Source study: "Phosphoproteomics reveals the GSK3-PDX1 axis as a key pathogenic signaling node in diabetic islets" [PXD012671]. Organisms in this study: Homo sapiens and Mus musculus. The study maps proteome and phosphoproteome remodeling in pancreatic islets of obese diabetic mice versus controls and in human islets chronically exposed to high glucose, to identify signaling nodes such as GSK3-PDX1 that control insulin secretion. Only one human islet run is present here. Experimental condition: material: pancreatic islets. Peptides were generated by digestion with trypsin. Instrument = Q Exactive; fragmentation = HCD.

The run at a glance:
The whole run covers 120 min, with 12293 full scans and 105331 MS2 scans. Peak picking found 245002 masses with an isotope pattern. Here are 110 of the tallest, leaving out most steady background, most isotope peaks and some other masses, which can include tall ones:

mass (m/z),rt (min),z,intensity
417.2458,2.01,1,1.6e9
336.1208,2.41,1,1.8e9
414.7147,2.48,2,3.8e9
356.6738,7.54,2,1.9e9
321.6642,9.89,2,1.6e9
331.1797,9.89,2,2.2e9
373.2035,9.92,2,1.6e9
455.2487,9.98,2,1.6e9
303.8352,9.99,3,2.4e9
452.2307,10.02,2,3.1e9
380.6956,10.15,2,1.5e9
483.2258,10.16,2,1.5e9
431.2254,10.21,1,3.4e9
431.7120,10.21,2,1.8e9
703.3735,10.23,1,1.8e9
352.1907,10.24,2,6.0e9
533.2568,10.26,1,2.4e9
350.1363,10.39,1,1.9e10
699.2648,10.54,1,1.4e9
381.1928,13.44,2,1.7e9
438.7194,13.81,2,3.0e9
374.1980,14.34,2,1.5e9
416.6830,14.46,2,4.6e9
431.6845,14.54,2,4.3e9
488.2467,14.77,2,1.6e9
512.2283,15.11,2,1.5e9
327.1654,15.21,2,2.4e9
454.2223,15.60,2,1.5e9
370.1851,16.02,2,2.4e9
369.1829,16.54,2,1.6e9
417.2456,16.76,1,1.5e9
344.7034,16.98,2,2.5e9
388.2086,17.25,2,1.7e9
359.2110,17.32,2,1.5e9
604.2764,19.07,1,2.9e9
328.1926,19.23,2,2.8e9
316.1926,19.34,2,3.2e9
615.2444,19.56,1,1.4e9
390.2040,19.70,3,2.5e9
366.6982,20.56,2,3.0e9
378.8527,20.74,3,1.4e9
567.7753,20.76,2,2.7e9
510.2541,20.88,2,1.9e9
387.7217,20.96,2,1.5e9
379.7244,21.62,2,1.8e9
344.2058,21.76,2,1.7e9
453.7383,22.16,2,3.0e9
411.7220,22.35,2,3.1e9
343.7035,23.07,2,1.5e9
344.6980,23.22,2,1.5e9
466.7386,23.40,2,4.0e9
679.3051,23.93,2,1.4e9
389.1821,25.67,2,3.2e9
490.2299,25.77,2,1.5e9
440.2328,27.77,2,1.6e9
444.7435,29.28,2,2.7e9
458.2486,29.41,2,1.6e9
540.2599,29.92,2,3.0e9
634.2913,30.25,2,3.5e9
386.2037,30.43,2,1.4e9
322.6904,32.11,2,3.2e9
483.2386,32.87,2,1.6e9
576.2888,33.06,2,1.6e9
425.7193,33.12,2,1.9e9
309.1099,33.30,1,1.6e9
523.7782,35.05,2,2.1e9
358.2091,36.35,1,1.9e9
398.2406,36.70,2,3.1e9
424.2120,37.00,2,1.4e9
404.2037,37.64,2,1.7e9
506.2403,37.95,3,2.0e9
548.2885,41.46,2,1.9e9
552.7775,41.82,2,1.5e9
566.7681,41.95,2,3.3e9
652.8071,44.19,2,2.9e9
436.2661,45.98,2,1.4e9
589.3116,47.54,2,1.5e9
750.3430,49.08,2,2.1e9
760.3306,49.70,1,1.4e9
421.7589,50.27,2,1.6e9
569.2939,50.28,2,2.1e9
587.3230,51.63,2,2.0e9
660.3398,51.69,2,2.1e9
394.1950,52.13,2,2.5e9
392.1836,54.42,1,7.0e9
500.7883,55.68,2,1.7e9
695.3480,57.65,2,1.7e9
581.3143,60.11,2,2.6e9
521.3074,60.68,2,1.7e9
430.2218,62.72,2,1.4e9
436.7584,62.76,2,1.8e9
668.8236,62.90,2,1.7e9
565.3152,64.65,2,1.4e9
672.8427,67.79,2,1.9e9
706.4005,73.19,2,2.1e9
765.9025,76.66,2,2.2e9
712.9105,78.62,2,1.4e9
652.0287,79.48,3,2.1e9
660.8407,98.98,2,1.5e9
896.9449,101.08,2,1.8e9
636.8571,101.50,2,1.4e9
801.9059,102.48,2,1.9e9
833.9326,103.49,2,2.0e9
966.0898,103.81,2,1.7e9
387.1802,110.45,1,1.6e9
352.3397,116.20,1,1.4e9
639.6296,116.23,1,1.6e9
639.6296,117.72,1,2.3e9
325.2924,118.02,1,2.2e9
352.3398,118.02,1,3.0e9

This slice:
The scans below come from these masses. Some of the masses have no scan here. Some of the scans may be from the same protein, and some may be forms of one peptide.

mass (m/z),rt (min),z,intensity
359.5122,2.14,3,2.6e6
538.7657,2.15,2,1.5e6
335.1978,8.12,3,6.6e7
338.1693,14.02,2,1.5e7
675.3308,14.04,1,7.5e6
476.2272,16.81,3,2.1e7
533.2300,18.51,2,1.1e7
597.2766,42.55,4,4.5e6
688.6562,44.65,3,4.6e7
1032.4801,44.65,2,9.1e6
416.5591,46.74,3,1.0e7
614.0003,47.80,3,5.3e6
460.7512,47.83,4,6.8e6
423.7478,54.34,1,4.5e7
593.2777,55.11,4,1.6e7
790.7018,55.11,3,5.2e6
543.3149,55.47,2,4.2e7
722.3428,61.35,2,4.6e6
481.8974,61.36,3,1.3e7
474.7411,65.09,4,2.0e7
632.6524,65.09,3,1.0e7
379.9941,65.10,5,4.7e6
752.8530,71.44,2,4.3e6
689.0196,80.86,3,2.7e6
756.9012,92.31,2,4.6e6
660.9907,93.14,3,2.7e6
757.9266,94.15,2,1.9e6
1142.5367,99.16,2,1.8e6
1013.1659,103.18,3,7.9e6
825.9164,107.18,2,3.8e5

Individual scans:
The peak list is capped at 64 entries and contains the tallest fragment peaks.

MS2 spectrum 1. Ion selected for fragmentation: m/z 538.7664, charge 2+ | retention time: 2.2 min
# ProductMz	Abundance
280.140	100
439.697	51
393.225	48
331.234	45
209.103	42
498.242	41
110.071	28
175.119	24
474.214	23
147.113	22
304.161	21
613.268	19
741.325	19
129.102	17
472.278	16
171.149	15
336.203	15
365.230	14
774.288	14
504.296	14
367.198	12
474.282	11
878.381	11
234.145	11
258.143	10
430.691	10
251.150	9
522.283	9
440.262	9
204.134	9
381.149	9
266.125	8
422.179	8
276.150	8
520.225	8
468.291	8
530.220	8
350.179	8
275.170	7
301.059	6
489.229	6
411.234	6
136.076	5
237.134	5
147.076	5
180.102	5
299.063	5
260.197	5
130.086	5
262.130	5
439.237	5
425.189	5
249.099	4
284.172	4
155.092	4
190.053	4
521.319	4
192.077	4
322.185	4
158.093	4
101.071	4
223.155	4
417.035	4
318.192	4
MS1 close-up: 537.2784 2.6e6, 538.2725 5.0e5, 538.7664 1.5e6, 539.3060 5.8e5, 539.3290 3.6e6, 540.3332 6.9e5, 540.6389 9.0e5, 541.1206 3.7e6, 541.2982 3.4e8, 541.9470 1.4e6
Peptide: VVHQN(deam)HGER (99%)
Source protein: Unconventional myosin-Ic (MYO1C, O00159)
Identified fragments: 439.697 [y7^2+] | 498.242 [y4] | 110.071 [imm H] | 175.119 [y1] | 304.161 [y2] | 613.268 [y5] | 741.325 [y6] | 171.149 [a2] | 336.203 [b3] | 878.381 [y7] | 430.691 [y7-H2O^2+] | 381.149 [internal HQN(deam)] | 489.229 [y8^2+] | 158.093 [y1-NH3] | 101.071 [imm Q] | 318.192 [b3-H2O]

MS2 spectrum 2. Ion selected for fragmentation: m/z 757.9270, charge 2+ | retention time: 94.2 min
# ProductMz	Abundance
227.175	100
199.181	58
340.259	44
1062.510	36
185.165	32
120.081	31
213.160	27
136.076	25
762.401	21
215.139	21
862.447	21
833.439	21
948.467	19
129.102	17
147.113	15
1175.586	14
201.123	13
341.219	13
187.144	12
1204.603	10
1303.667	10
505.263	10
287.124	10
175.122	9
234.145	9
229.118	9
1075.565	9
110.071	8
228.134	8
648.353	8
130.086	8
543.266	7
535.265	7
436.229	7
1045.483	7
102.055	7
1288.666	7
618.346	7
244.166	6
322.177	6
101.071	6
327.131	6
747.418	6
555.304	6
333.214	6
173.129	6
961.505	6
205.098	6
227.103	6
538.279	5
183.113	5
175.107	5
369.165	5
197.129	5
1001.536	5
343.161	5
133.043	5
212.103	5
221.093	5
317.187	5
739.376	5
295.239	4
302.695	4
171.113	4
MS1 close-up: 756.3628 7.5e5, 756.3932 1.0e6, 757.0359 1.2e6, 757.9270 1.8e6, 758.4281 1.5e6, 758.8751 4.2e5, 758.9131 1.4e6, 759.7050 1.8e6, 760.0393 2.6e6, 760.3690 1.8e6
Peptide: LLLINN(deam)AGSLGDVSK (98%)
Source protein: Sepiapterin reductase (SPR, P35270)
Identified fragments: 227.175 [b2] | 199.181 [a2] | 340.259 [b3] | 1062.510 [y11] | 762.401 [y8] | 833.439 [y9] | 948.467 [y10] | 129.102 [y1-H2O] | 147.113 [y1] | 1175.586 [y12] | 201.123 [internal SL] | 341.219 [internal LIN] | 505.263 [y5] | 234.145 [y2] | 228.134 [internal IN] | 130.086 [y1-NH3] | 1045.483 [y11-NH3] | 1288.666 [y13] | 618.346 [y6] | 333.214 [y3] | 173.129 [internal SL-CO] | 183.113 [internal SL-H2O] | 343.161 [internal INN(deam)] | 171.113 [internal LG]

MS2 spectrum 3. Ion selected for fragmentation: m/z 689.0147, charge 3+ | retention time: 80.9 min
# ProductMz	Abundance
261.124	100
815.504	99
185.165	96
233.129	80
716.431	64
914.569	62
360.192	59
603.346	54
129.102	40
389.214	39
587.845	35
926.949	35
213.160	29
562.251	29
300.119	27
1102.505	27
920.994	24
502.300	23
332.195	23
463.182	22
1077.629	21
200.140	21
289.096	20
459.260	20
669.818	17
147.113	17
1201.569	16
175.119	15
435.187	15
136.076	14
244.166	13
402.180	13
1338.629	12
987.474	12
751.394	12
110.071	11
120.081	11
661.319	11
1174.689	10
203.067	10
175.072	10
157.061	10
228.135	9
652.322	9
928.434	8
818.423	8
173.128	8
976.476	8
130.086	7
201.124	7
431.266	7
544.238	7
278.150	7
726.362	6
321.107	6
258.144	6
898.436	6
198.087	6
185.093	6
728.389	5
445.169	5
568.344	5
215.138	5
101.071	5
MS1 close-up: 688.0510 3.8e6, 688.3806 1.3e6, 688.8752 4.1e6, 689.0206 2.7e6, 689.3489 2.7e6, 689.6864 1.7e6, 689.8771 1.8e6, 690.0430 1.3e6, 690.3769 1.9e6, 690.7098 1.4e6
Peptide: LVGC(cam)AIIHVN(deam)GDSPEEVVR (90%)
Source protein: 2-oxoadipate dehydrogenase complex component E1 (DHTKD1, Q96HY7)
Identified fragments: 185.165 [a2] | 926.949 [y17^2+] | 213.160 [b2] | 300.119 [internal DSP] | 1102.505 [y10] | 502.300 [y4] | 289.096 [internal GC(cam)A] | 669.818 [y12^2+] | 1201.569 [y11] | 175.119 [y1] | 402.180 [internal GC(cam)AI] | 1338.629 [y12] | 987.474 [y9] | 110.071 [imm H] | 818.423 [y15^2+] | 976.476 [y18^2+] | 726.362 [y13^2+] | 898.436 [y16^2+] | 728.389 [y6]

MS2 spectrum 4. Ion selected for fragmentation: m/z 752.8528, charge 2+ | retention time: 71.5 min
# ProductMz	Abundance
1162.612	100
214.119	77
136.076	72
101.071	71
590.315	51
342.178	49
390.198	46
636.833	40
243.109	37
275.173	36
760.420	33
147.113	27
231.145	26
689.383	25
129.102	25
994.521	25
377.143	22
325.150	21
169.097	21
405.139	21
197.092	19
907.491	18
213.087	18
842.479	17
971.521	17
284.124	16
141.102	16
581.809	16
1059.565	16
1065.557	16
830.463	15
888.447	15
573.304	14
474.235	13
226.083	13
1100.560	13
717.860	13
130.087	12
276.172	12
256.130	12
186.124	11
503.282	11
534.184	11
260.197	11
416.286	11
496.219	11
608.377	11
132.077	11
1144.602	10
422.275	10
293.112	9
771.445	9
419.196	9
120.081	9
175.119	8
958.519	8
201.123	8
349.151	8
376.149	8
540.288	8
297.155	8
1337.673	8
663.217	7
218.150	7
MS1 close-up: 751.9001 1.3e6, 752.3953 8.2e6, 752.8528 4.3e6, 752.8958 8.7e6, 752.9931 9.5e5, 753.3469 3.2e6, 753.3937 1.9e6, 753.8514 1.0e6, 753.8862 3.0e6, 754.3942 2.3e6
Peptide: SN(-nh3)GYEEAYSVFKK (70%)
Source protein: Platelet-activating factor acetylhydrolase IB subunit beta (PAFAH1B1, P43034), if the peptide is right
Identified fragments: 136.076 [imm Y] | 147.113 [y1] | 129.102 [y1-H2O] | 377.143 [a4] | 405.139 [b4] | 842.479 [y7] | 971.521 [y8] | 1100.560 [y9] | 130.087 [y1-NH3] | 534.184 [b5] | 608.377 [y5] | 422.275 [y3] | 771.445 [y6] | 120.081 [imm F] | 663.217 [b6]

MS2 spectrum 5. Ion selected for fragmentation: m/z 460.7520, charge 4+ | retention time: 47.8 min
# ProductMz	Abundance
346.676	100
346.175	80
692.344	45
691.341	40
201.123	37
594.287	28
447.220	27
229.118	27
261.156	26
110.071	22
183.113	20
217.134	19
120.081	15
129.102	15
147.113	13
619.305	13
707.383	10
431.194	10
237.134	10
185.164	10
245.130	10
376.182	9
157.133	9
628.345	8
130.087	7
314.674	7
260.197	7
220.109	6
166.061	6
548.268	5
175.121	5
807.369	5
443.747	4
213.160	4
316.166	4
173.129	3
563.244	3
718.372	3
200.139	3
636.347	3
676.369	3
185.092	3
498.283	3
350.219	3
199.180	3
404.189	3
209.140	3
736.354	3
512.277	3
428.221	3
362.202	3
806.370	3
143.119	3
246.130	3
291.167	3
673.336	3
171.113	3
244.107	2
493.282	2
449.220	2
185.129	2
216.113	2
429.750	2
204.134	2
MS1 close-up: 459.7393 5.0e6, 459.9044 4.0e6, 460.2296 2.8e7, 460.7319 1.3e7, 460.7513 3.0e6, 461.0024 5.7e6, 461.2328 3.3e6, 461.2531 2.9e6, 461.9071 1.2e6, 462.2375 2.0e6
Peptide: VHLIGHSLGAHVAGEAGSK (90%)
Source protein: Inactive pancreatic lipase-related protein 1 (PNLIPRP1, P54315)
Identified fragments: 110.071 [imm H] | 129.102 [y1-H2O] | 147.113 [y1] | 619.305 [y7] | 237.134 [b2] | 130.087 [y1-NH3] | 548.268 [y6] | 718.372 [y8] | 350.219 [b3] | 209.140 [a2] | 428.221 [y9^2+] | 362.202 [y4] | 246.130 [y5^2+] | 291.167 [y3] | 493.282 [b10^2+]
Probably co-isolated: LDPFADGGK (2+), giving 204.134 [y2] | 229.118 [b2] | 261.156 [y3] | 376.182 [y4] | 447.220 [y5] | 594.287 [y6] | 691.341 [y7] | 806.370 [y8]

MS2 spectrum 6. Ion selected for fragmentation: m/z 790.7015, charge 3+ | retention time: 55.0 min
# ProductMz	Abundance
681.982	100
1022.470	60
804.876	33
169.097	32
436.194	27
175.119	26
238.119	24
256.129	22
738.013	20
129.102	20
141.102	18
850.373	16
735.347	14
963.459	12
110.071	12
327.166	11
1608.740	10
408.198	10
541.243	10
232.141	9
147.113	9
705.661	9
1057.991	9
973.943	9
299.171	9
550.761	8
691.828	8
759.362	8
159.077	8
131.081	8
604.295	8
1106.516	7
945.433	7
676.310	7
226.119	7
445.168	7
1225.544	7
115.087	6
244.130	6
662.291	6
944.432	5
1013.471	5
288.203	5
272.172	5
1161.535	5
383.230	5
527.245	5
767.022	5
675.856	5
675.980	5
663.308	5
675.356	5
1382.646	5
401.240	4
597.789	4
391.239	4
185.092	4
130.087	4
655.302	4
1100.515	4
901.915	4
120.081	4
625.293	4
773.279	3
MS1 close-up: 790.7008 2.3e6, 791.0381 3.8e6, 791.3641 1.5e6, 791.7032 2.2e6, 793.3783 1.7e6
Peptide: ASPAPGSGHPEGPGAHLDMNSLDR (99%)
Source protein: Mitochondrial import receptor subunit TOM70 (TOMM70, O94826)
Identified fragments: 1022.470 [y20^2+] | 804.876 [y15^2+] | 169.097 [internal PA] | 436.194 [internal PGSGH] | 175.119 [y1] | 238.119 [b3-H2O] | 256.129 [b3] | 738.013 [y22^3+] | 141.102 [internal PA-CO] | 850.373 [y7] | 735.347 [y6] | 963.459 [y8] | 110.071 [imm H] | 327.166 [b4] | 1608.740 [y15] | 705.661 [y21^3+] | 1057.991 [y21^2+] | 973.943 [y19^2+] | 299.171 [a4] | 550.761 [y9^2+] | 691.828 [y13^2+] | 159.077 [b2] | 131.081 [a2] | 1106.516 [y22^2+] | 945.433 [y18^2+] | 226.119 [internal APG] | 1013.471 [y20-H2O^2+] | 767.022 [y23^3+] | 1382.646 [y13] | 185.092 [internal SP] | 1100.515 [y9] | 901.915 [y17^2+] | 625.293 [b8]

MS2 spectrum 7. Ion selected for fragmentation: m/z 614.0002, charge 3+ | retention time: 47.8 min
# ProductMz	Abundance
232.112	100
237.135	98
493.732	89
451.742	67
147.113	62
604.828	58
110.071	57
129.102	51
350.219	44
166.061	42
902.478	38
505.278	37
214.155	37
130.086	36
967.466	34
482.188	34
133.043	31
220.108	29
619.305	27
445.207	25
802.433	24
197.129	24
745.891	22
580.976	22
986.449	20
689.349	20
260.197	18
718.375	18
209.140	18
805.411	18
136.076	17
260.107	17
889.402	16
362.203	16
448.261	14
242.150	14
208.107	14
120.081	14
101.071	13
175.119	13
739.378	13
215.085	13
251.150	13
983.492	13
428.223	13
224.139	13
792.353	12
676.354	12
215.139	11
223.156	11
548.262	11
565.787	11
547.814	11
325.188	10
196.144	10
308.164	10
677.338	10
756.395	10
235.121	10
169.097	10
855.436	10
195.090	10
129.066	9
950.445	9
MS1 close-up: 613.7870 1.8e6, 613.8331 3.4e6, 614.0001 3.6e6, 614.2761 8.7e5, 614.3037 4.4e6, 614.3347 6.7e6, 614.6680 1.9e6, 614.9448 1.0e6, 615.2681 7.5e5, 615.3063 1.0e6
The same neutral mass as scan 5, in a different charge state and at about the same time. The peaks in common include scan 5's b2, b3, y1, y4, y7, y8 and y9^2+.
Peptide: VHLIGHSLGAHVAGEAGSK (99%)
Source protein: Inactive pancreatic lipase-related protein 1 (PNLIPRP1, P54315)
Identified fragments: 237.135 [b2] | 147.113 [y1] | 110.071 [imm H] | 129.102 [y1-H2O] | 350.219 [b3] | 130.086 [y1-NH3] | 619.305 [y7] | 802.433 [y17^2+] | 745.891 [y16^2+] | 580.976 [y18^3+] | 689.349 [y15^2+] | 718.375 [y8] | 209.140 [a2] | 362.203 [y4] | 242.150 [internal LGA] | 983.492 [y11] | 428.223 [y9^2+] | 855.436 [y9]

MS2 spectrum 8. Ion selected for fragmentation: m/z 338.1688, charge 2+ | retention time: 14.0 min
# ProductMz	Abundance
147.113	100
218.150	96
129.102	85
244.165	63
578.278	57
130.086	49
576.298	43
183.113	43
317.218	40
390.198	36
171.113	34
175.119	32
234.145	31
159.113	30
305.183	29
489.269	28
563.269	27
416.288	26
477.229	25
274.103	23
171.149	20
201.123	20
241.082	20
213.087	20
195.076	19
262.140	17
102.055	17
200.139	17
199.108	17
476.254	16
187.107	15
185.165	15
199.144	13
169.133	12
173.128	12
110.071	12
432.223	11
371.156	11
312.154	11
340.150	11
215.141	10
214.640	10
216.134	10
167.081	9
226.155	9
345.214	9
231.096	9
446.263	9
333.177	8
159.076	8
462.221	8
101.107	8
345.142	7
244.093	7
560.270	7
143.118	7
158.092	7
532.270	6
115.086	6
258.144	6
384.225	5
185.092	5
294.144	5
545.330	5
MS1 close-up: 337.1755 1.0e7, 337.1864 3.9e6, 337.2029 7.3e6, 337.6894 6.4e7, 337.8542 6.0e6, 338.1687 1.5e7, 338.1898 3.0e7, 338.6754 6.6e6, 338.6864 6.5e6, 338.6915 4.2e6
Peptide: EGSPASK (85%)
Source protein: Protein FAM83D (Fam83d, Q9D7I8, Mus musculus)
Identified fragments: 147.113 [y1] | 129.102 [y1-H2O] | 130.086 [y1-NH3] | 234.145 [y2] | 305.183 [y3] | 489.269 [y5] | 274.103 [b3] | 102.055 [a1] | 371.156 [b4] | 216.134 [y2-H2O] | 159.076 [a2] | 101.107 [imm K] | 384.225 [y4-H2O]

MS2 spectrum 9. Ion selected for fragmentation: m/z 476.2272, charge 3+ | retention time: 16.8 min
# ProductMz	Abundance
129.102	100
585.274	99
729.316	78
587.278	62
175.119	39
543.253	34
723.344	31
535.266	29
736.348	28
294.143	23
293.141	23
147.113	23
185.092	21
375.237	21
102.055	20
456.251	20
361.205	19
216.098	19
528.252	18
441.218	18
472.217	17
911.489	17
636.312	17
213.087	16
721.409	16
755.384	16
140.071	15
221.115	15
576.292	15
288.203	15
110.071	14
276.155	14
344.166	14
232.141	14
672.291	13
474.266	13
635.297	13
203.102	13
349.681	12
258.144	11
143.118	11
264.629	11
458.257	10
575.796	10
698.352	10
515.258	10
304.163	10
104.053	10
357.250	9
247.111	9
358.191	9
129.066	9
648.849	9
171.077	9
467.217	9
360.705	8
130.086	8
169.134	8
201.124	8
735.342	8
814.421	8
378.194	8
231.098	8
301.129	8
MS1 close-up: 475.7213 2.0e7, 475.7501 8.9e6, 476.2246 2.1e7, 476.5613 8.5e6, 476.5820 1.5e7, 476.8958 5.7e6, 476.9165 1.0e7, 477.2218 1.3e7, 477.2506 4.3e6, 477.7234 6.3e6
Peptide: DREAAEGLGSHER (99%)
Source protein: Calpain-2 catalytic subunit (Capn2, O08529, Mus musculus)
Identified fragments: 585.274 [y5] | 729.316 [b7] | 175.119 [y1] | 543.253 [b5] | 293.141 [y5^2+] | 102.055 [imm E] | 528.252 [y4] | 441.218 [y3] | 472.217 [b4] | 755.384 [y7] | 221.115 [y3^2+] | 110.071 [imm H] | 672.291 [b6] | 349.681 [y6^2+] | 258.144 [internal LGS] | 264.629 [y4^2+] | 698.352 [y6] | 515.258 [a5] | 304.163 [y2] | 378.194 [y7^2+]

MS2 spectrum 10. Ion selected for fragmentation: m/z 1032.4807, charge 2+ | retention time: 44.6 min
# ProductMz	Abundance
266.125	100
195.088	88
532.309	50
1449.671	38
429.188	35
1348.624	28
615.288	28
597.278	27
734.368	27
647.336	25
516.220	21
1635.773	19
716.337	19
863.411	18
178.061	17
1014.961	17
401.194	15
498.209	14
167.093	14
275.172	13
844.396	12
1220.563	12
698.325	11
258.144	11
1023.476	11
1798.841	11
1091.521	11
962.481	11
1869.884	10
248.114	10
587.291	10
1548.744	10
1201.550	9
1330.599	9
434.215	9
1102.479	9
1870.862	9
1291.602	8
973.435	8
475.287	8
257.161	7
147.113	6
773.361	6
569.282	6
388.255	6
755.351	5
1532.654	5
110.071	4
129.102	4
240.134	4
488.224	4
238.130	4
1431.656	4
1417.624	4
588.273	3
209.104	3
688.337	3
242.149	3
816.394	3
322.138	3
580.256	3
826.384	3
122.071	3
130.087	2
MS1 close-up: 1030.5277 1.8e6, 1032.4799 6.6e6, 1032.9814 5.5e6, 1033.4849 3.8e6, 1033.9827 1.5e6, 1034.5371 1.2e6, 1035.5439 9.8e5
Peptide: GHAYSVTGAEEVESS(fo)GSLQK (90%)
Source protein: Calpain-2 catalytic subunit (Capn2, O08529, Mus musculus)
Identified fragments: 266.125 [b3] | 195.088 [b2] | 532.309 [y5] | 1449.671 [y14] | 429.188 [b4] | 1348.624 [y13] | 615.288 [b6] | 597.278 [b6-H2O] | 734.368 [y7] | 647.336 [y6] | 516.220 [b5] | 1635.773 [y16] | 716.337 [b7] | 863.411 [y8] | 401.194 [a4] | 498.209 [b5-H2O] | 167.093 [a2] | 275.172 [y2] | 844.396 [b9] | 1220.563 [y11] | 698.325 [b7-H2O] | 258.144 [y2-NH3] | 1023.476 [precursor-H2O^2+] | 1798.841 [y17] | 1091.521 [y10] | 962.481 [y9] | 1869.884 [y18] | 248.114 [b3-H2O] | 587.291 [a6] | 1548.744 [y15] | 1201.550 [b12] | 1330.599 [b13] | 1102.479 [b11] | 1291.602 [y12] | 973.435 [b10] | 475.287 [y4] | 257.161 [y2-H2O] | 147.113 [y1] | 773.361 [b8] | 388.255 [y3] | 755.351 [b8-H2O] | 1532.654 [b15] | 110.071 [imm H] | 129.102 [y1-H2O] | 488.224 [a5] | 238.130 [a3] | 1431.656 [y14-H2O] | 1417.624 [b14] | 209.104 [internal HA] | 688.337 [a7] | 242.149 [internal LQ] | 322.138 [internal AYS] | 826.384 [b9-H2O] | 130.087 [y1-NH3]

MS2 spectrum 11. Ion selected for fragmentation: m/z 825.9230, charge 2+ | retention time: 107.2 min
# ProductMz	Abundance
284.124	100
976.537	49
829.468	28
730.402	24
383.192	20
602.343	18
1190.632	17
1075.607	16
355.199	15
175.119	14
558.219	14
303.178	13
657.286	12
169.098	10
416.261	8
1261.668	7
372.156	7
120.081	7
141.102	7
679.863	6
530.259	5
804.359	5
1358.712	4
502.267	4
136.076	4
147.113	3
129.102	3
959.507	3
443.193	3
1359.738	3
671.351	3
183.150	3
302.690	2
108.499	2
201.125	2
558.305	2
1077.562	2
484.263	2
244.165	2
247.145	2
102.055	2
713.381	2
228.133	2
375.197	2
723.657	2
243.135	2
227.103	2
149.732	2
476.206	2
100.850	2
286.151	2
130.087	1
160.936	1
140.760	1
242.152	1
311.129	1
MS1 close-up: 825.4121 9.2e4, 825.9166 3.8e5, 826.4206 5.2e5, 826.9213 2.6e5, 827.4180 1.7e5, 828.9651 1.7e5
Peptide: not identified

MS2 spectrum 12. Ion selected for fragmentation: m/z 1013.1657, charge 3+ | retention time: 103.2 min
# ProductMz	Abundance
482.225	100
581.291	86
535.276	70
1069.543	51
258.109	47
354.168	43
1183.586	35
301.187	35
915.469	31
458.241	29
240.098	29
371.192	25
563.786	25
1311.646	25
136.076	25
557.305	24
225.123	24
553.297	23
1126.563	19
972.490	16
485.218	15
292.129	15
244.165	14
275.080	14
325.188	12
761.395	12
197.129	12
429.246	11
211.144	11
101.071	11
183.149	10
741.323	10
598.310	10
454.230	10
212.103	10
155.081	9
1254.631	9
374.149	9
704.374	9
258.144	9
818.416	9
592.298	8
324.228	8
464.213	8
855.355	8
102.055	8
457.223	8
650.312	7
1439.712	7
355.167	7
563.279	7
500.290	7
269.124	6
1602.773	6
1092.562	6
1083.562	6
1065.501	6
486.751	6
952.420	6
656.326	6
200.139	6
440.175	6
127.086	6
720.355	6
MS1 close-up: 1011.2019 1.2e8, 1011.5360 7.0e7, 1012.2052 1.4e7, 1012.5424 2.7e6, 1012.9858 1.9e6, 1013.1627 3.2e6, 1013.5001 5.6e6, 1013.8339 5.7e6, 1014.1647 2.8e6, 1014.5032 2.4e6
Peptide: ELE(-h2o)QVC(cam)NPIISGLYQGAGGPGPGGFGAQGPK (45%) or E(-h2o)LEQVC(cam)NPIISGLYQGAGGPGPGGFGAQGPK (40%)
Source protein: Heat shock 70 kDa protein 1A (HSPA1A, P0DMV8)
Identified fragments, assuming the first: 482.225 [b4] | 581.291 [b5] | 535.276 [y12^2+] | 1069.543 [y12] | 354.168 [b3] | 1183.586 [y14] | 301.187 [y3] | 915.469 [y10] | 458.241 [y10^2+] | 240.098 [internal E(-h2o)Q] | 563.786 [y13^2+] | 1311.646 [y16] | 136.076 [imm Y] | 557.305 [y6] | 225.123 [b2-H2O] | 553.297 [a5] | 1126.563 [y13] | 972.490 [y11] | 485.218 [internal C(cam)NPI] | 292.129 [internal YQ] | 244.165 [y2] | 275.080 [internal C(cam)N] | 325.188 [internal NPI] | 761.395 [y8] | 429.246 [y4] | 211.144 [internal PI] | 101.071 [imm Q] | 183.149 [internal PI-CO] | 741.323 [b6] | 454.230 [a4] | 212.103 [internal NP] | 155.081 [internal GP] | 1254.631 [y15] | 374.149 [internal VC(cam)N] | 704.374 [y7] | 258.144 [internal ISG] | 818.416 [y9] | 592.298 [y14^2+] | 324.228 [internal PII] | 464.213 [b4-H2O] | 102.055 [a1] | 1439.712 [y17] | 563.279 [b5-H2O] | 269.124 [internal GGPG] | 1602.773 [y18] | 1083.562 [y24-NH3^2+] | 1065.501 [b9] | 486.751 [y11^2+] | 952.420 [b8] | 656.326 [y16^2+] | 127.086 [internal GP-CO] | 720.355 [y17^2+]

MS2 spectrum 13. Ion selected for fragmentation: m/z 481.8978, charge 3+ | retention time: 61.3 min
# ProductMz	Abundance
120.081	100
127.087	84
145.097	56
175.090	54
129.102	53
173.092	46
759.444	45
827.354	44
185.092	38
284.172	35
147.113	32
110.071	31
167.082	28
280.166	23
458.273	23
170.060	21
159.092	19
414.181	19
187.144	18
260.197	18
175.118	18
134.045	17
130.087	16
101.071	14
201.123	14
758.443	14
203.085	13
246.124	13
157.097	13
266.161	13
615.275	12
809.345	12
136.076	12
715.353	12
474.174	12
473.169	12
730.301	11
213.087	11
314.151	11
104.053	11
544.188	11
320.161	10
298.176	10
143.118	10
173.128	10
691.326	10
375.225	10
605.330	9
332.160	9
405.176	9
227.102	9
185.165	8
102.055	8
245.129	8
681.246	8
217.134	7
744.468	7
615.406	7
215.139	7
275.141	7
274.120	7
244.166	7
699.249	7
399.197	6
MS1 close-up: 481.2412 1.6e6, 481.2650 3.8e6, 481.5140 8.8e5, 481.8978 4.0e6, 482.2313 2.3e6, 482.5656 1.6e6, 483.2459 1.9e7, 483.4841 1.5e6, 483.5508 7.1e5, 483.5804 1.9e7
Peptide: TAFPSLPDTDDHK (99%)
Source protein: Acyl-coenzyme A diphosphatase NUDT19 (NUDT19, A8MXV4)
Identified fragments: 120.081 [imm F] | 145.097 [a2] | 129.102 [y1-H2O] | 173.092 [b2] | 827.354 [y7] | 284.172 [y2] | 147.113 [y1] | 110.071 [imm H] | 280.166 [internal PSL-H2O] | 414.181 [y7^2+] | 130.087 [y1-NH3] | 266.161 [y2-H2O] | 615.275 [y5] | 809.345 [y7-H2O] | 730.301 [y6] | 314.151 [internal FPS-H2O] | 544.188 [internal PDTDD] | 320.161 [b3] | 298.176 [internal PSL] | 332.160 [internal FPS] | 405.176 [y7-H2O^2+] | 681.246 [internal PDTDDH] | 399.197 [y3]

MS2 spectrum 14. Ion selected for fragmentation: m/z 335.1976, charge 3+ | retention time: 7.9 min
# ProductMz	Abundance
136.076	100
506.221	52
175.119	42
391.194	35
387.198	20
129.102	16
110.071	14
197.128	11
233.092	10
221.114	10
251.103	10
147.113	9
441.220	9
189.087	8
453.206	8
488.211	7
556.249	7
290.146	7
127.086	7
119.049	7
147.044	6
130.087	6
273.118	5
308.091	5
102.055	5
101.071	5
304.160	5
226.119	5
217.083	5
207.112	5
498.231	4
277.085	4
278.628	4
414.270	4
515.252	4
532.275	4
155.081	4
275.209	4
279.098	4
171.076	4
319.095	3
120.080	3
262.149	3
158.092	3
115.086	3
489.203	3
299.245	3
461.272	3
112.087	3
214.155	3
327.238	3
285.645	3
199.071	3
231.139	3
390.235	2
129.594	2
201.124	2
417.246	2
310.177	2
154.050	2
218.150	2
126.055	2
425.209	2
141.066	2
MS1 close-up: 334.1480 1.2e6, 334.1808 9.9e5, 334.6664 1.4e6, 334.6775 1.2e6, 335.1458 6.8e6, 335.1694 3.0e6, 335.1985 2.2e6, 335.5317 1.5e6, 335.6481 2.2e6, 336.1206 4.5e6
Peptide: GK(me2)ISEADKK (20%) or GK(me2)LSEADKK (20%)
Source protein: Heat shock 70 kDa protein 1A (HSPA1A, P0DMV8) (or a close relative), if the peptide is right
Identified fragments, assuming the first: 129.102 [y1-H2O] | 197.128 [b2-NH3] | 147.113 [y1] | 130.087 [y1-NH3] | 102.055 [imm E] | 414.270 [b4] | 275.209 [y2] | 299.245 [a3] | 461.272 [y4] | 214.155 [b2] | 327.238 [b3] | 231.139 [y4^2+] | 390.235 [y3] | 129.594 [y2-NH3^2+]

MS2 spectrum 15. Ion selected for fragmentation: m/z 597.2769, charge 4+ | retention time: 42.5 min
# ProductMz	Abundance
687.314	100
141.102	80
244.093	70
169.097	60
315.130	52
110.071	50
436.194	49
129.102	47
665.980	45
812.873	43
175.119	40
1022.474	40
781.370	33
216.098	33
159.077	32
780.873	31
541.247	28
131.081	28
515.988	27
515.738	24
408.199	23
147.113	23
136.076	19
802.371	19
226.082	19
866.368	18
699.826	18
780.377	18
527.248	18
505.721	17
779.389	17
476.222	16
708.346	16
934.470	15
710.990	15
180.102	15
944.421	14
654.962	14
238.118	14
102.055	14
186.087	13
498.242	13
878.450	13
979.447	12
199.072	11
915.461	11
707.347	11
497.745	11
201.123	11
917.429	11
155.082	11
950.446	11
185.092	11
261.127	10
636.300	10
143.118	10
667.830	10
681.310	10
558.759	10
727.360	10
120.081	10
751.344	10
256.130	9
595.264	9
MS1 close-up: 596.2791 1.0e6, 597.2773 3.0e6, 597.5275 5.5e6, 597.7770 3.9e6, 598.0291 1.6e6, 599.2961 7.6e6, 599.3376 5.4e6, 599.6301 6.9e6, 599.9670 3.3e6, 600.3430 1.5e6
Against scan 6, the neutral mass is about 16.00 Da heavier. Shared peaks include scan 6's b2, b3 and y1. Shifted by that mass, divided by the ion's charge: that scan's y6 to 751.344, y7 to 866.368, y8 to 979.447, y9^2+ to 558.759, y13^2+ to 699.826.
Peptide: ASPAPGSGHPEGPGAHLDM(ox)NSLDR (90%)
Source protein: Mitochondrial import receptor subunit TOM70 (TOMM70, O94826)
Identified fragments: 687.314 [y20^3+] | 110.071 [imm H] | 436.194 [internal PGSGH] | 812.873 [y15^2+] | 175.119 [y1] | 781.370 [y15-CH4SO^2+ 13C] | 159.077 [b2] | 780.873 [y15-CH4SO^2+] | 131.081 [a2] | 802.371 [y7-CH4SO] | 866.368 [y7] | 699.826 [y13^2+] | 710.990 [y21^3+] | 944.421 [y18-H2O^2+] | 654.962 [y19^3+] | 238.118 [b3-H2O] | 102.055 [imm E] | 979.447 [y8] | 667.830 [y13-CH4SO^2+] | 558.759 [y9^2+] | 751.344 [y6] | 256.130 [b3]

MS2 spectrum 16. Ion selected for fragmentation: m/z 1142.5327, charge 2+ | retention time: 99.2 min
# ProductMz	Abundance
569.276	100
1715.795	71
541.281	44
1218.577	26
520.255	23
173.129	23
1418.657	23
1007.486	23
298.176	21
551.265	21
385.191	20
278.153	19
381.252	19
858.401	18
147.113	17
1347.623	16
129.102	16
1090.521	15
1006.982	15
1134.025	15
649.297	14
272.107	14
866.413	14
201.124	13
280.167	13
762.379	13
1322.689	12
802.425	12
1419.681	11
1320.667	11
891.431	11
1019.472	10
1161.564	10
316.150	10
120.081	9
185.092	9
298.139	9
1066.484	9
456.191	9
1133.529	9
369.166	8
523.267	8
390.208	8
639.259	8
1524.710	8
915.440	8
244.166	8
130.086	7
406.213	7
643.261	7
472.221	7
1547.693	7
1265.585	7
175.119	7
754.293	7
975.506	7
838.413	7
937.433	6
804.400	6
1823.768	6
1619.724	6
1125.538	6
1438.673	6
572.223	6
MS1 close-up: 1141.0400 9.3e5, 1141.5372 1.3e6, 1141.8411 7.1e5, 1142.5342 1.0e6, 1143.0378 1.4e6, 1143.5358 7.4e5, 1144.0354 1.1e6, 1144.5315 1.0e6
Peptide: C(pyrocam)KPSLPAEAEGAAQELENQMK (75%)
Source protein: Transmembrane protein 120A (TMEM120A, Q9BXJ8), if the peptide is right
Identified fragments: 569.276 [b5] | 1715.795 [y16] | 541.281 [a5] | 1218.577 [y11] | 520.255 [y4] | 173.129 [internal SL-CO] | 1418.657 [y13] | 1007.486 [y19^2+ 13C] | 298.176 [internal PSL] | 551.265 [b5-H2O] | 278.153 [y2] | 858.401 [y16^2+] | 147.113 [y1] | 1347.623 [y12] | 129.102 [y1-H2O] | 1090.521 [y9] | 1006.982 [y19^2+] | 1134.025 [precursor-NH3^2+] | 649.297 [y5] | 272.107 [b2] | 866.413 [b8] | 201.124 [internal SL] | 280.167 [internal PSL-H2O] | 762.379 [y6] | 891.431 [y7] | 1019.472 [y8] | 1161.564 [y10] | 185.092 [internal PS] | 298.139 [internal PAE] | 1066.484 [b10] | 456.191 [b4] | 1133.529 [precursor-H2O^2+] | 130.086 [y1-NH3] | 406.213 [y3] | 1547.693 [y14] | 1265.585 [b13] | 838.413 [a8]

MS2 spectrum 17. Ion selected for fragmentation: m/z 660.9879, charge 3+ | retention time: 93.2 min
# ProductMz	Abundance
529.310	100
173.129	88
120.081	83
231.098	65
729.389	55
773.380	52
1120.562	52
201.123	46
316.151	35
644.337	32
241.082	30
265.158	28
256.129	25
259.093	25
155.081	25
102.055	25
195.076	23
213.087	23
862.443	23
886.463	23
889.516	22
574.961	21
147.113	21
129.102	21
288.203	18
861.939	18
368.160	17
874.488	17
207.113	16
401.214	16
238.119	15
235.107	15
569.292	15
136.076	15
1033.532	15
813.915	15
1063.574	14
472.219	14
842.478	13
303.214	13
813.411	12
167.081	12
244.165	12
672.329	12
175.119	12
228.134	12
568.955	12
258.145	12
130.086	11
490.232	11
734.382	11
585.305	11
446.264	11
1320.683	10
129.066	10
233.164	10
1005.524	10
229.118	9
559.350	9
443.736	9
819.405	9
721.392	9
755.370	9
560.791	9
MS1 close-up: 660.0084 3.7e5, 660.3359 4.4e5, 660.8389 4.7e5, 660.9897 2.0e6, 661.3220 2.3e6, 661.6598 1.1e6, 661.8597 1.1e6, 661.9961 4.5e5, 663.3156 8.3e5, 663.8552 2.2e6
Peptide: EEPGTFSISFIEDPERK (99%)
Source protein: Pleckstrin homology domain-containing family J member 1 (PLEKHJ1, Q9NW61)
Identified fragments: 529.310 [y4] | 173.129 [internal SI-CO] | 120.081 [imm F] | 231.098 [a2] | 773.380 [y6] | 1120.562 [y9] | 201.123 [internal SI] | 644.337 [y5] | 241.082 [b2-H2O] | 265.158 [y4^2+] | 256.129 [internal PGT] | 259.093 [b2] | 155.081 [internal PG] | 102.055 [a1] | 213.087 [internal DP] | 862.443 [y15^2+ 13C] | 886.463 [y7] | 574.961 [y15^3+] | 147.113 [y1] | 129.102 [y1-H2O] | 861.939 [y15^2+] | 207.113 [internal FS-CO] | 238.119 [internal PGT-H2O] | 235.107 [internal FS] | 1033.532 [y8] | 813.915 [y14^2+ 13C] | 303.214 [y2] | 813.411 [y14^2+] | 130.086 [y1-NH3] | 490.232 [internal PGTFS] | 734.382 [y12^2+] | 1320.683 [y11] | 443.736 [y7^2+] | 755.370 [y6-H2O] | 560.791 [y9^2+]

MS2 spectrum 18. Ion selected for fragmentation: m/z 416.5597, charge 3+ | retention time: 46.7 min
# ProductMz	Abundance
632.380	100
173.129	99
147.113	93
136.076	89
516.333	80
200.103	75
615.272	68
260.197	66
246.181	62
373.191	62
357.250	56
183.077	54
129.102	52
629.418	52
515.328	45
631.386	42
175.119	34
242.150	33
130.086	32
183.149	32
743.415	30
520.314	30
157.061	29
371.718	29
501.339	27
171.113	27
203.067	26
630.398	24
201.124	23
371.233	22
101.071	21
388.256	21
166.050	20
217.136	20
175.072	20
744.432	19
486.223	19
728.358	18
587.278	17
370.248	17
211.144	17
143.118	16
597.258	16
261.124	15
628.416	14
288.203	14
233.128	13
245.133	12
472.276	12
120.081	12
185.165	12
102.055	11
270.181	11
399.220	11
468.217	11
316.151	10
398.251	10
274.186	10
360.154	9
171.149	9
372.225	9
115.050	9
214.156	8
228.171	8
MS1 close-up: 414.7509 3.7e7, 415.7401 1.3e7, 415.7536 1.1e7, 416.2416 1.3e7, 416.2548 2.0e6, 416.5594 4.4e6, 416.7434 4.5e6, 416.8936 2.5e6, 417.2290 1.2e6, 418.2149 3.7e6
Peptide: ERAEEIYPIK (99%)
Source protein: Caspase-4 (CASP4, P49662)
Identified fragments: 147.113 [y1] | 136.076 [imm Y] | 615.272 [b5] | 260.197 [y2] | 357.250 [y3] | 129.102 [y1-H2O] | 130.086 [y1-NH3] | 520.314 [y4] | 744.432 [y6-H2O] | 728.358 [b6] | 587.278 [a5] | 597.258 [b5-H2O] | 102.055 [a1] | 468.217 [b4-H2O]

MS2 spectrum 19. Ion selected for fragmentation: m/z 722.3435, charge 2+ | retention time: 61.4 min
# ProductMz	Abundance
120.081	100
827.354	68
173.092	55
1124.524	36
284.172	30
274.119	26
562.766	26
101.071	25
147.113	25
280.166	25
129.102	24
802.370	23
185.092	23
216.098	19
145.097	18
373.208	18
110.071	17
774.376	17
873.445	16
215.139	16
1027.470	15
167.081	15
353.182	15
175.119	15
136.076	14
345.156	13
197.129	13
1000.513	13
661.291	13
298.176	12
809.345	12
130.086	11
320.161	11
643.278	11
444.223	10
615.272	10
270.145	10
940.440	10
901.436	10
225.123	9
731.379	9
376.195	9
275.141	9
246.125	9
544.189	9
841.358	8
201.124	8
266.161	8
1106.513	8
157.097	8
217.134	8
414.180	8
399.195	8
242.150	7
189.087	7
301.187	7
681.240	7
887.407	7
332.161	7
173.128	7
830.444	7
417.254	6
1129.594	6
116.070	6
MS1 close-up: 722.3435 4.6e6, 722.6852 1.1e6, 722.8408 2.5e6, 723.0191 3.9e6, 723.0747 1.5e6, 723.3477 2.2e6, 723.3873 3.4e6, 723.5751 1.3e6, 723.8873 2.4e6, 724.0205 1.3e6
The same neutral mass as scan 13, in a different charge state and at about the same time. Shared peaks include scan 13's b2, b3, y1, y2, y3, y5, y7 and y7^2+.
Peptide: TAFPSLPDTDDHK (99%)
Source protein: Acyl-coenzyme A diphosphatase NUDT19 (NUDT19, A8MXV4)
Identified fragments: 120.081 [imm F] | 827.354 [y7] | 173.092 [b2] | 1124.524 [y10] | 284.172 [y2] | 562.766 [y10^2+] | 147.113 [y1] | 280.166 [internal PSL-H2O] | 129.102 [y1-H2O] | 185.092 [internal PS] | 145.097 [a2] | 110.071 [imm H] | 1027.470 [y9] | 167.081 [internal PS-H2O] | 298.176 [internal PSL] | 809.345 [y7-H2O] | 130.086 [y1-NH3] | 320.161 [b3] | 615.272 [y5] | 940.440 [y8] | 544.189 [internal PDTDD] | 201.124 [internal SL] | 266.161 [y2-H2O] | 1106.513 [y10-H2O] | 157.097 [internal PS-CO] | 414.180 [y7^2+] | 399.195 [y3] | 332.161 [internal FPS] | 173.128 [internal SL-CO]

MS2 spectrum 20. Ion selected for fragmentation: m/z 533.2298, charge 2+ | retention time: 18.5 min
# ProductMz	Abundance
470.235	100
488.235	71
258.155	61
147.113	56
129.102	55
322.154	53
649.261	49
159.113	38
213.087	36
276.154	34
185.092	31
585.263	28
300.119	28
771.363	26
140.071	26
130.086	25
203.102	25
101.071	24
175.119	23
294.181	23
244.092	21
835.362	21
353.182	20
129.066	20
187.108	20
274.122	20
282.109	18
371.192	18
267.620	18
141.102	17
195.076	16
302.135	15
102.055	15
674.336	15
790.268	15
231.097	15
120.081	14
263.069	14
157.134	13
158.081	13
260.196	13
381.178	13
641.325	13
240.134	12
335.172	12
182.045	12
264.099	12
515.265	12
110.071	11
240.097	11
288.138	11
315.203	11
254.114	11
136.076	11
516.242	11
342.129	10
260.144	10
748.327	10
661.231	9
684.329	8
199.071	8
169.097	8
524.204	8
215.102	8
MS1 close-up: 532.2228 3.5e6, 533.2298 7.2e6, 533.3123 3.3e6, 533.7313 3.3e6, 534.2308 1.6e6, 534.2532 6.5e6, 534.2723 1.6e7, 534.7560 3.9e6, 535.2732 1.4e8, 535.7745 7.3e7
Peptide: ETSVDPDM(ox)R (99%)
Source protein: Sepiapterin reductase (SPR, P35270)
Identified fragments: 470.235 [y4-CH4SO] | 258.155 [y2-CH4SO] | 322.154 [y2] | 649.261 [y5] | 213.087 [b2-H2O] | 585.263 [y5-CH4SO] | 300.119 [b3-H2O] | 771.363 [y7-CH4SO] | 203.102 [a2] | 175.119 [y1] | 835.362 [y7] | 267.620 [y4^2+] | 302.135 [internal SVD] | 102.055 [a1] | 231.097 [b2] | 748.327 [y6] | 684.329 [y6-CH4SO]

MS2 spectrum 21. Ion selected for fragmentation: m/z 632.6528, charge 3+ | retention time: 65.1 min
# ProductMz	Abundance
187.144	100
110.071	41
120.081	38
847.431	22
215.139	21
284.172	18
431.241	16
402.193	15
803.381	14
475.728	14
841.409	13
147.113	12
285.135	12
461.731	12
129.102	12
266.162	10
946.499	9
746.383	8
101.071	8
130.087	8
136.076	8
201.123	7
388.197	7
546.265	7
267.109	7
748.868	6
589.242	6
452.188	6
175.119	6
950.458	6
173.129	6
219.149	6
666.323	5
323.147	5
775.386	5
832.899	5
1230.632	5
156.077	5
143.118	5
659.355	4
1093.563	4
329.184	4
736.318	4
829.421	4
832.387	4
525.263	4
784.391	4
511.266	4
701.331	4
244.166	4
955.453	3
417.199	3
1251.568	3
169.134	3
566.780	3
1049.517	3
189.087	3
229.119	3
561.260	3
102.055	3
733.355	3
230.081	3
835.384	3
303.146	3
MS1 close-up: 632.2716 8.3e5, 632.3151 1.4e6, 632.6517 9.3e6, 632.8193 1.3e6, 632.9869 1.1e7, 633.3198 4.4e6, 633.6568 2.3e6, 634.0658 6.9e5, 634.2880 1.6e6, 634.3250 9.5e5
Peptide: TLNAHEHFVTSLDFHK (99%)
Source protein: Platelet-activating factor acetylhydrolase IB subunit beta (PAFAH1B1, P43034)
Identified fragments: 187.144 [a2] | 110.071 [imm H] | 120.081 [imm F] | 847.431 [y7] | 215.139 [b2] | 284.172 [y2] | 431.241 [y3] | 402.193 [b7^2+] | 803.381 [b7] | 475.728 [b8^2+] | 841.409 [y14^2+] | 147.113 [y1] | 285.135 [internal HF] | 129.102 [y1-H2O] | 266.162 [y2-H2O] | 946.499 [y8] | 746.383 [y6] | 130.087 [y1-NH3] | 201.123 [internal VT] | 546.265 [y4] | 267.109 [internal HE] | 748.868 [y12^2+] | 452.188 [internal NAHE] | 950.458 [b8] | 173.129 [internal VT-CO] | 666.323 [b6] | 323.147 [internal NAH] | 775.386 [y13-H2O^2+] | 832.899 [y14-NH3^2+] | 1230.632 [y10] | 659.355 [y5] | 1093.563 [y9] | 329.184 [b3] | 829.421 [y7-H2O] | 525.263 [b9^2+] | 784.391 [y13^2+] | 417.199 [internal TSLD] | 566.780 [b10-H2O^2+] | 1049.517 [b9] | 189.087 [internal TS] | 229.119 [internal LD] | 102.055 [imm E] | 733.355 [b13^2+]

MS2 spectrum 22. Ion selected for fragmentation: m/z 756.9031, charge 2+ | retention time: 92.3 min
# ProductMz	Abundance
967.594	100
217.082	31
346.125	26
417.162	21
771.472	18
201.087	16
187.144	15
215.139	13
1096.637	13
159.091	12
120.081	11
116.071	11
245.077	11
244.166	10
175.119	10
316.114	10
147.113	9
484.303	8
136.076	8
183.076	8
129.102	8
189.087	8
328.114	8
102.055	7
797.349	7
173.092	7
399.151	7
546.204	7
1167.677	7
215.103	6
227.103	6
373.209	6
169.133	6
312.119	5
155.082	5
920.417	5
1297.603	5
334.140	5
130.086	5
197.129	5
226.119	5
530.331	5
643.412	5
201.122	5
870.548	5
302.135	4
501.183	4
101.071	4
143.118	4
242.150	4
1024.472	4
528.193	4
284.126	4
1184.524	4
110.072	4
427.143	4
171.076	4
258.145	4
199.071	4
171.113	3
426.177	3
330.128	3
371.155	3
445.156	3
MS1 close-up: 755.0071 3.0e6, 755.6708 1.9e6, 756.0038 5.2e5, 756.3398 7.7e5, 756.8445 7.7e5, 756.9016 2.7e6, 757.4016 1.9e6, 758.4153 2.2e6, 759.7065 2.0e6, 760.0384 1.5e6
Peptide: TDEAEPVGALLLER (99%)
Source protein: Pleckstrin homology domain-containing family J member 1 (PLEKHJ1, Q9NW61)
Identified fragments: 967.594 [y9] | 217.082 [b2] | 346.125 [b3] | 417.162 [b4] | 771.472 [y7] | 201.087 [internal EA] | 1096.637 [y10] | 245.077 [internal DE] | 175.119 [y1] | 316.114 [internal DEA] | 484.303 [y9^2+] | 183.076 [internal EA-H2O] | 189.087 [a2] | 328.114 [b3-H2O] | 102.055 [imm E] | 173.092 [internal EA-CO] | 399.151 [b4-H2O] | 546.204 [b5] | 1167.677 [y11] | 227.103 [internal EP] | 169.133 [internal PV-CO] | 312.119 [internal EAE-H2O] | 197.129 [internal PV] | 530.331 [y4] | 643.412 [y5] | 870.548 [y8] | 242.150 [internal GAL] | 528.193 [b5-H2O] | 199.071 [b2-H2O] | 330.128 [internal EAE] | 445.156 [internal DEAE]

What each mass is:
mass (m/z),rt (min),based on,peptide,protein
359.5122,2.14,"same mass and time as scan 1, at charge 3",VVHQN(deam)HGER,MYO1C
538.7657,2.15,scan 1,VVHQN(deam)HGER,MYO1C
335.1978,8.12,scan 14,GK(me2)ISEADKK (only a guess),"HSPA1A (or a close relative), if the peptide is right"
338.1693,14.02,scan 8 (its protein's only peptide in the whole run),EGSPASK,Fam83d (rests on one peptide)
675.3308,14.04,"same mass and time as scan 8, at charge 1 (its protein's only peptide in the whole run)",EGSPASK,Fam83d (rests on one peptide)
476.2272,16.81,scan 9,DREAAEGLGSHER,Capn2
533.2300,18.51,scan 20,ETSVDPDM(ox)R,SPR
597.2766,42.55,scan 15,ASPAPGSGHPEGPGAHLDM(ox)NSLDR,TOMM70
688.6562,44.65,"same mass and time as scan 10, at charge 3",GHAYSVTGAEEVESS(fo)GSLQK,Capn2
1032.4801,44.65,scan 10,GHAYSVTGAEEVESS(fo)GSLQK,Capn2
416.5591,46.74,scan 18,ERAEEIYPIK,CASP4
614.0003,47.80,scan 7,VHLIGHSLGAHVAGEAGSK,PNLIPRP1
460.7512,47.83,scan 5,VHLIGHSLGAHVAGEAGSK,PNLIPRP1
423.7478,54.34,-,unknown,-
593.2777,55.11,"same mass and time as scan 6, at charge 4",ASPAPGSGHPEGPGAHLDMNSLDR,TOMM70
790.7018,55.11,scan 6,ASPAPGSGHPEGPGAHLDMNSLDR,TOMM70
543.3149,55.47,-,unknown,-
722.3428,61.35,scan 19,TAFPSLPDTDDHK,NUDT19
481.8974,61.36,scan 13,TAFPSLPDTDDHK,NUDT19
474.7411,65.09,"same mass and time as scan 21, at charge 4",TLNAHEHFVTSLDFHK,PAFAH1B1
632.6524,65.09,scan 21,TLNAHEHFVTSLDFHK,PAFAH1B1
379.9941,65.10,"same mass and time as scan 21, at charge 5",TLNAHEHFVTSLDFHK,PAFAH1B1
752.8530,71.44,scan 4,SN(-nh3)GYEEAYSVFKK (uncertain),"PAFAH1B1, if the peptide is right"
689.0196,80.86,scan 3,LVGC(cam)AIIHVN(deam)GDSPEEVVR,DHTKD1
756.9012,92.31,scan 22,TDEAEPVGALLLER,PLEKHJ1
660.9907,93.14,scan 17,EEPGTFSISFIEDPERK,PLEKHJ1
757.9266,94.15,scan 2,LLLINN(deam)AGSLGDVSK,SPR
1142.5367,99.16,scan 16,C(pyrocam)KPSLPAEAEGAAQELENQMK (uncertain),"TMEM120A, if the peptide is right"
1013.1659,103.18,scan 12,ELE(-h2o)QVC(cam)NPIISGLYQGAGGPGPGGFGAQGPK (site uncertain),HSPA1A
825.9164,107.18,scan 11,unknown,-

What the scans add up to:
- Scans 2 and 20: 2 peptides of Sepiapterin reductase (SPR, P35270). These scans cover residues 95-109 and 211-219 of its 261 residues.
- Scans 9 and 10: 2 peptides of Calpain-2 catalytic subunit (Capn2, O08529, Mus musculus). These scans cover residues 11-23 and 261-280 of its 700 residues.
- Scans 17 and 22: 2 peptides of Pleckstrin homology domain-containing family J member 1 (PLEKHJ1, Q9NW61). These scans cover residues 50-63 and 69-85 of its 149 residues.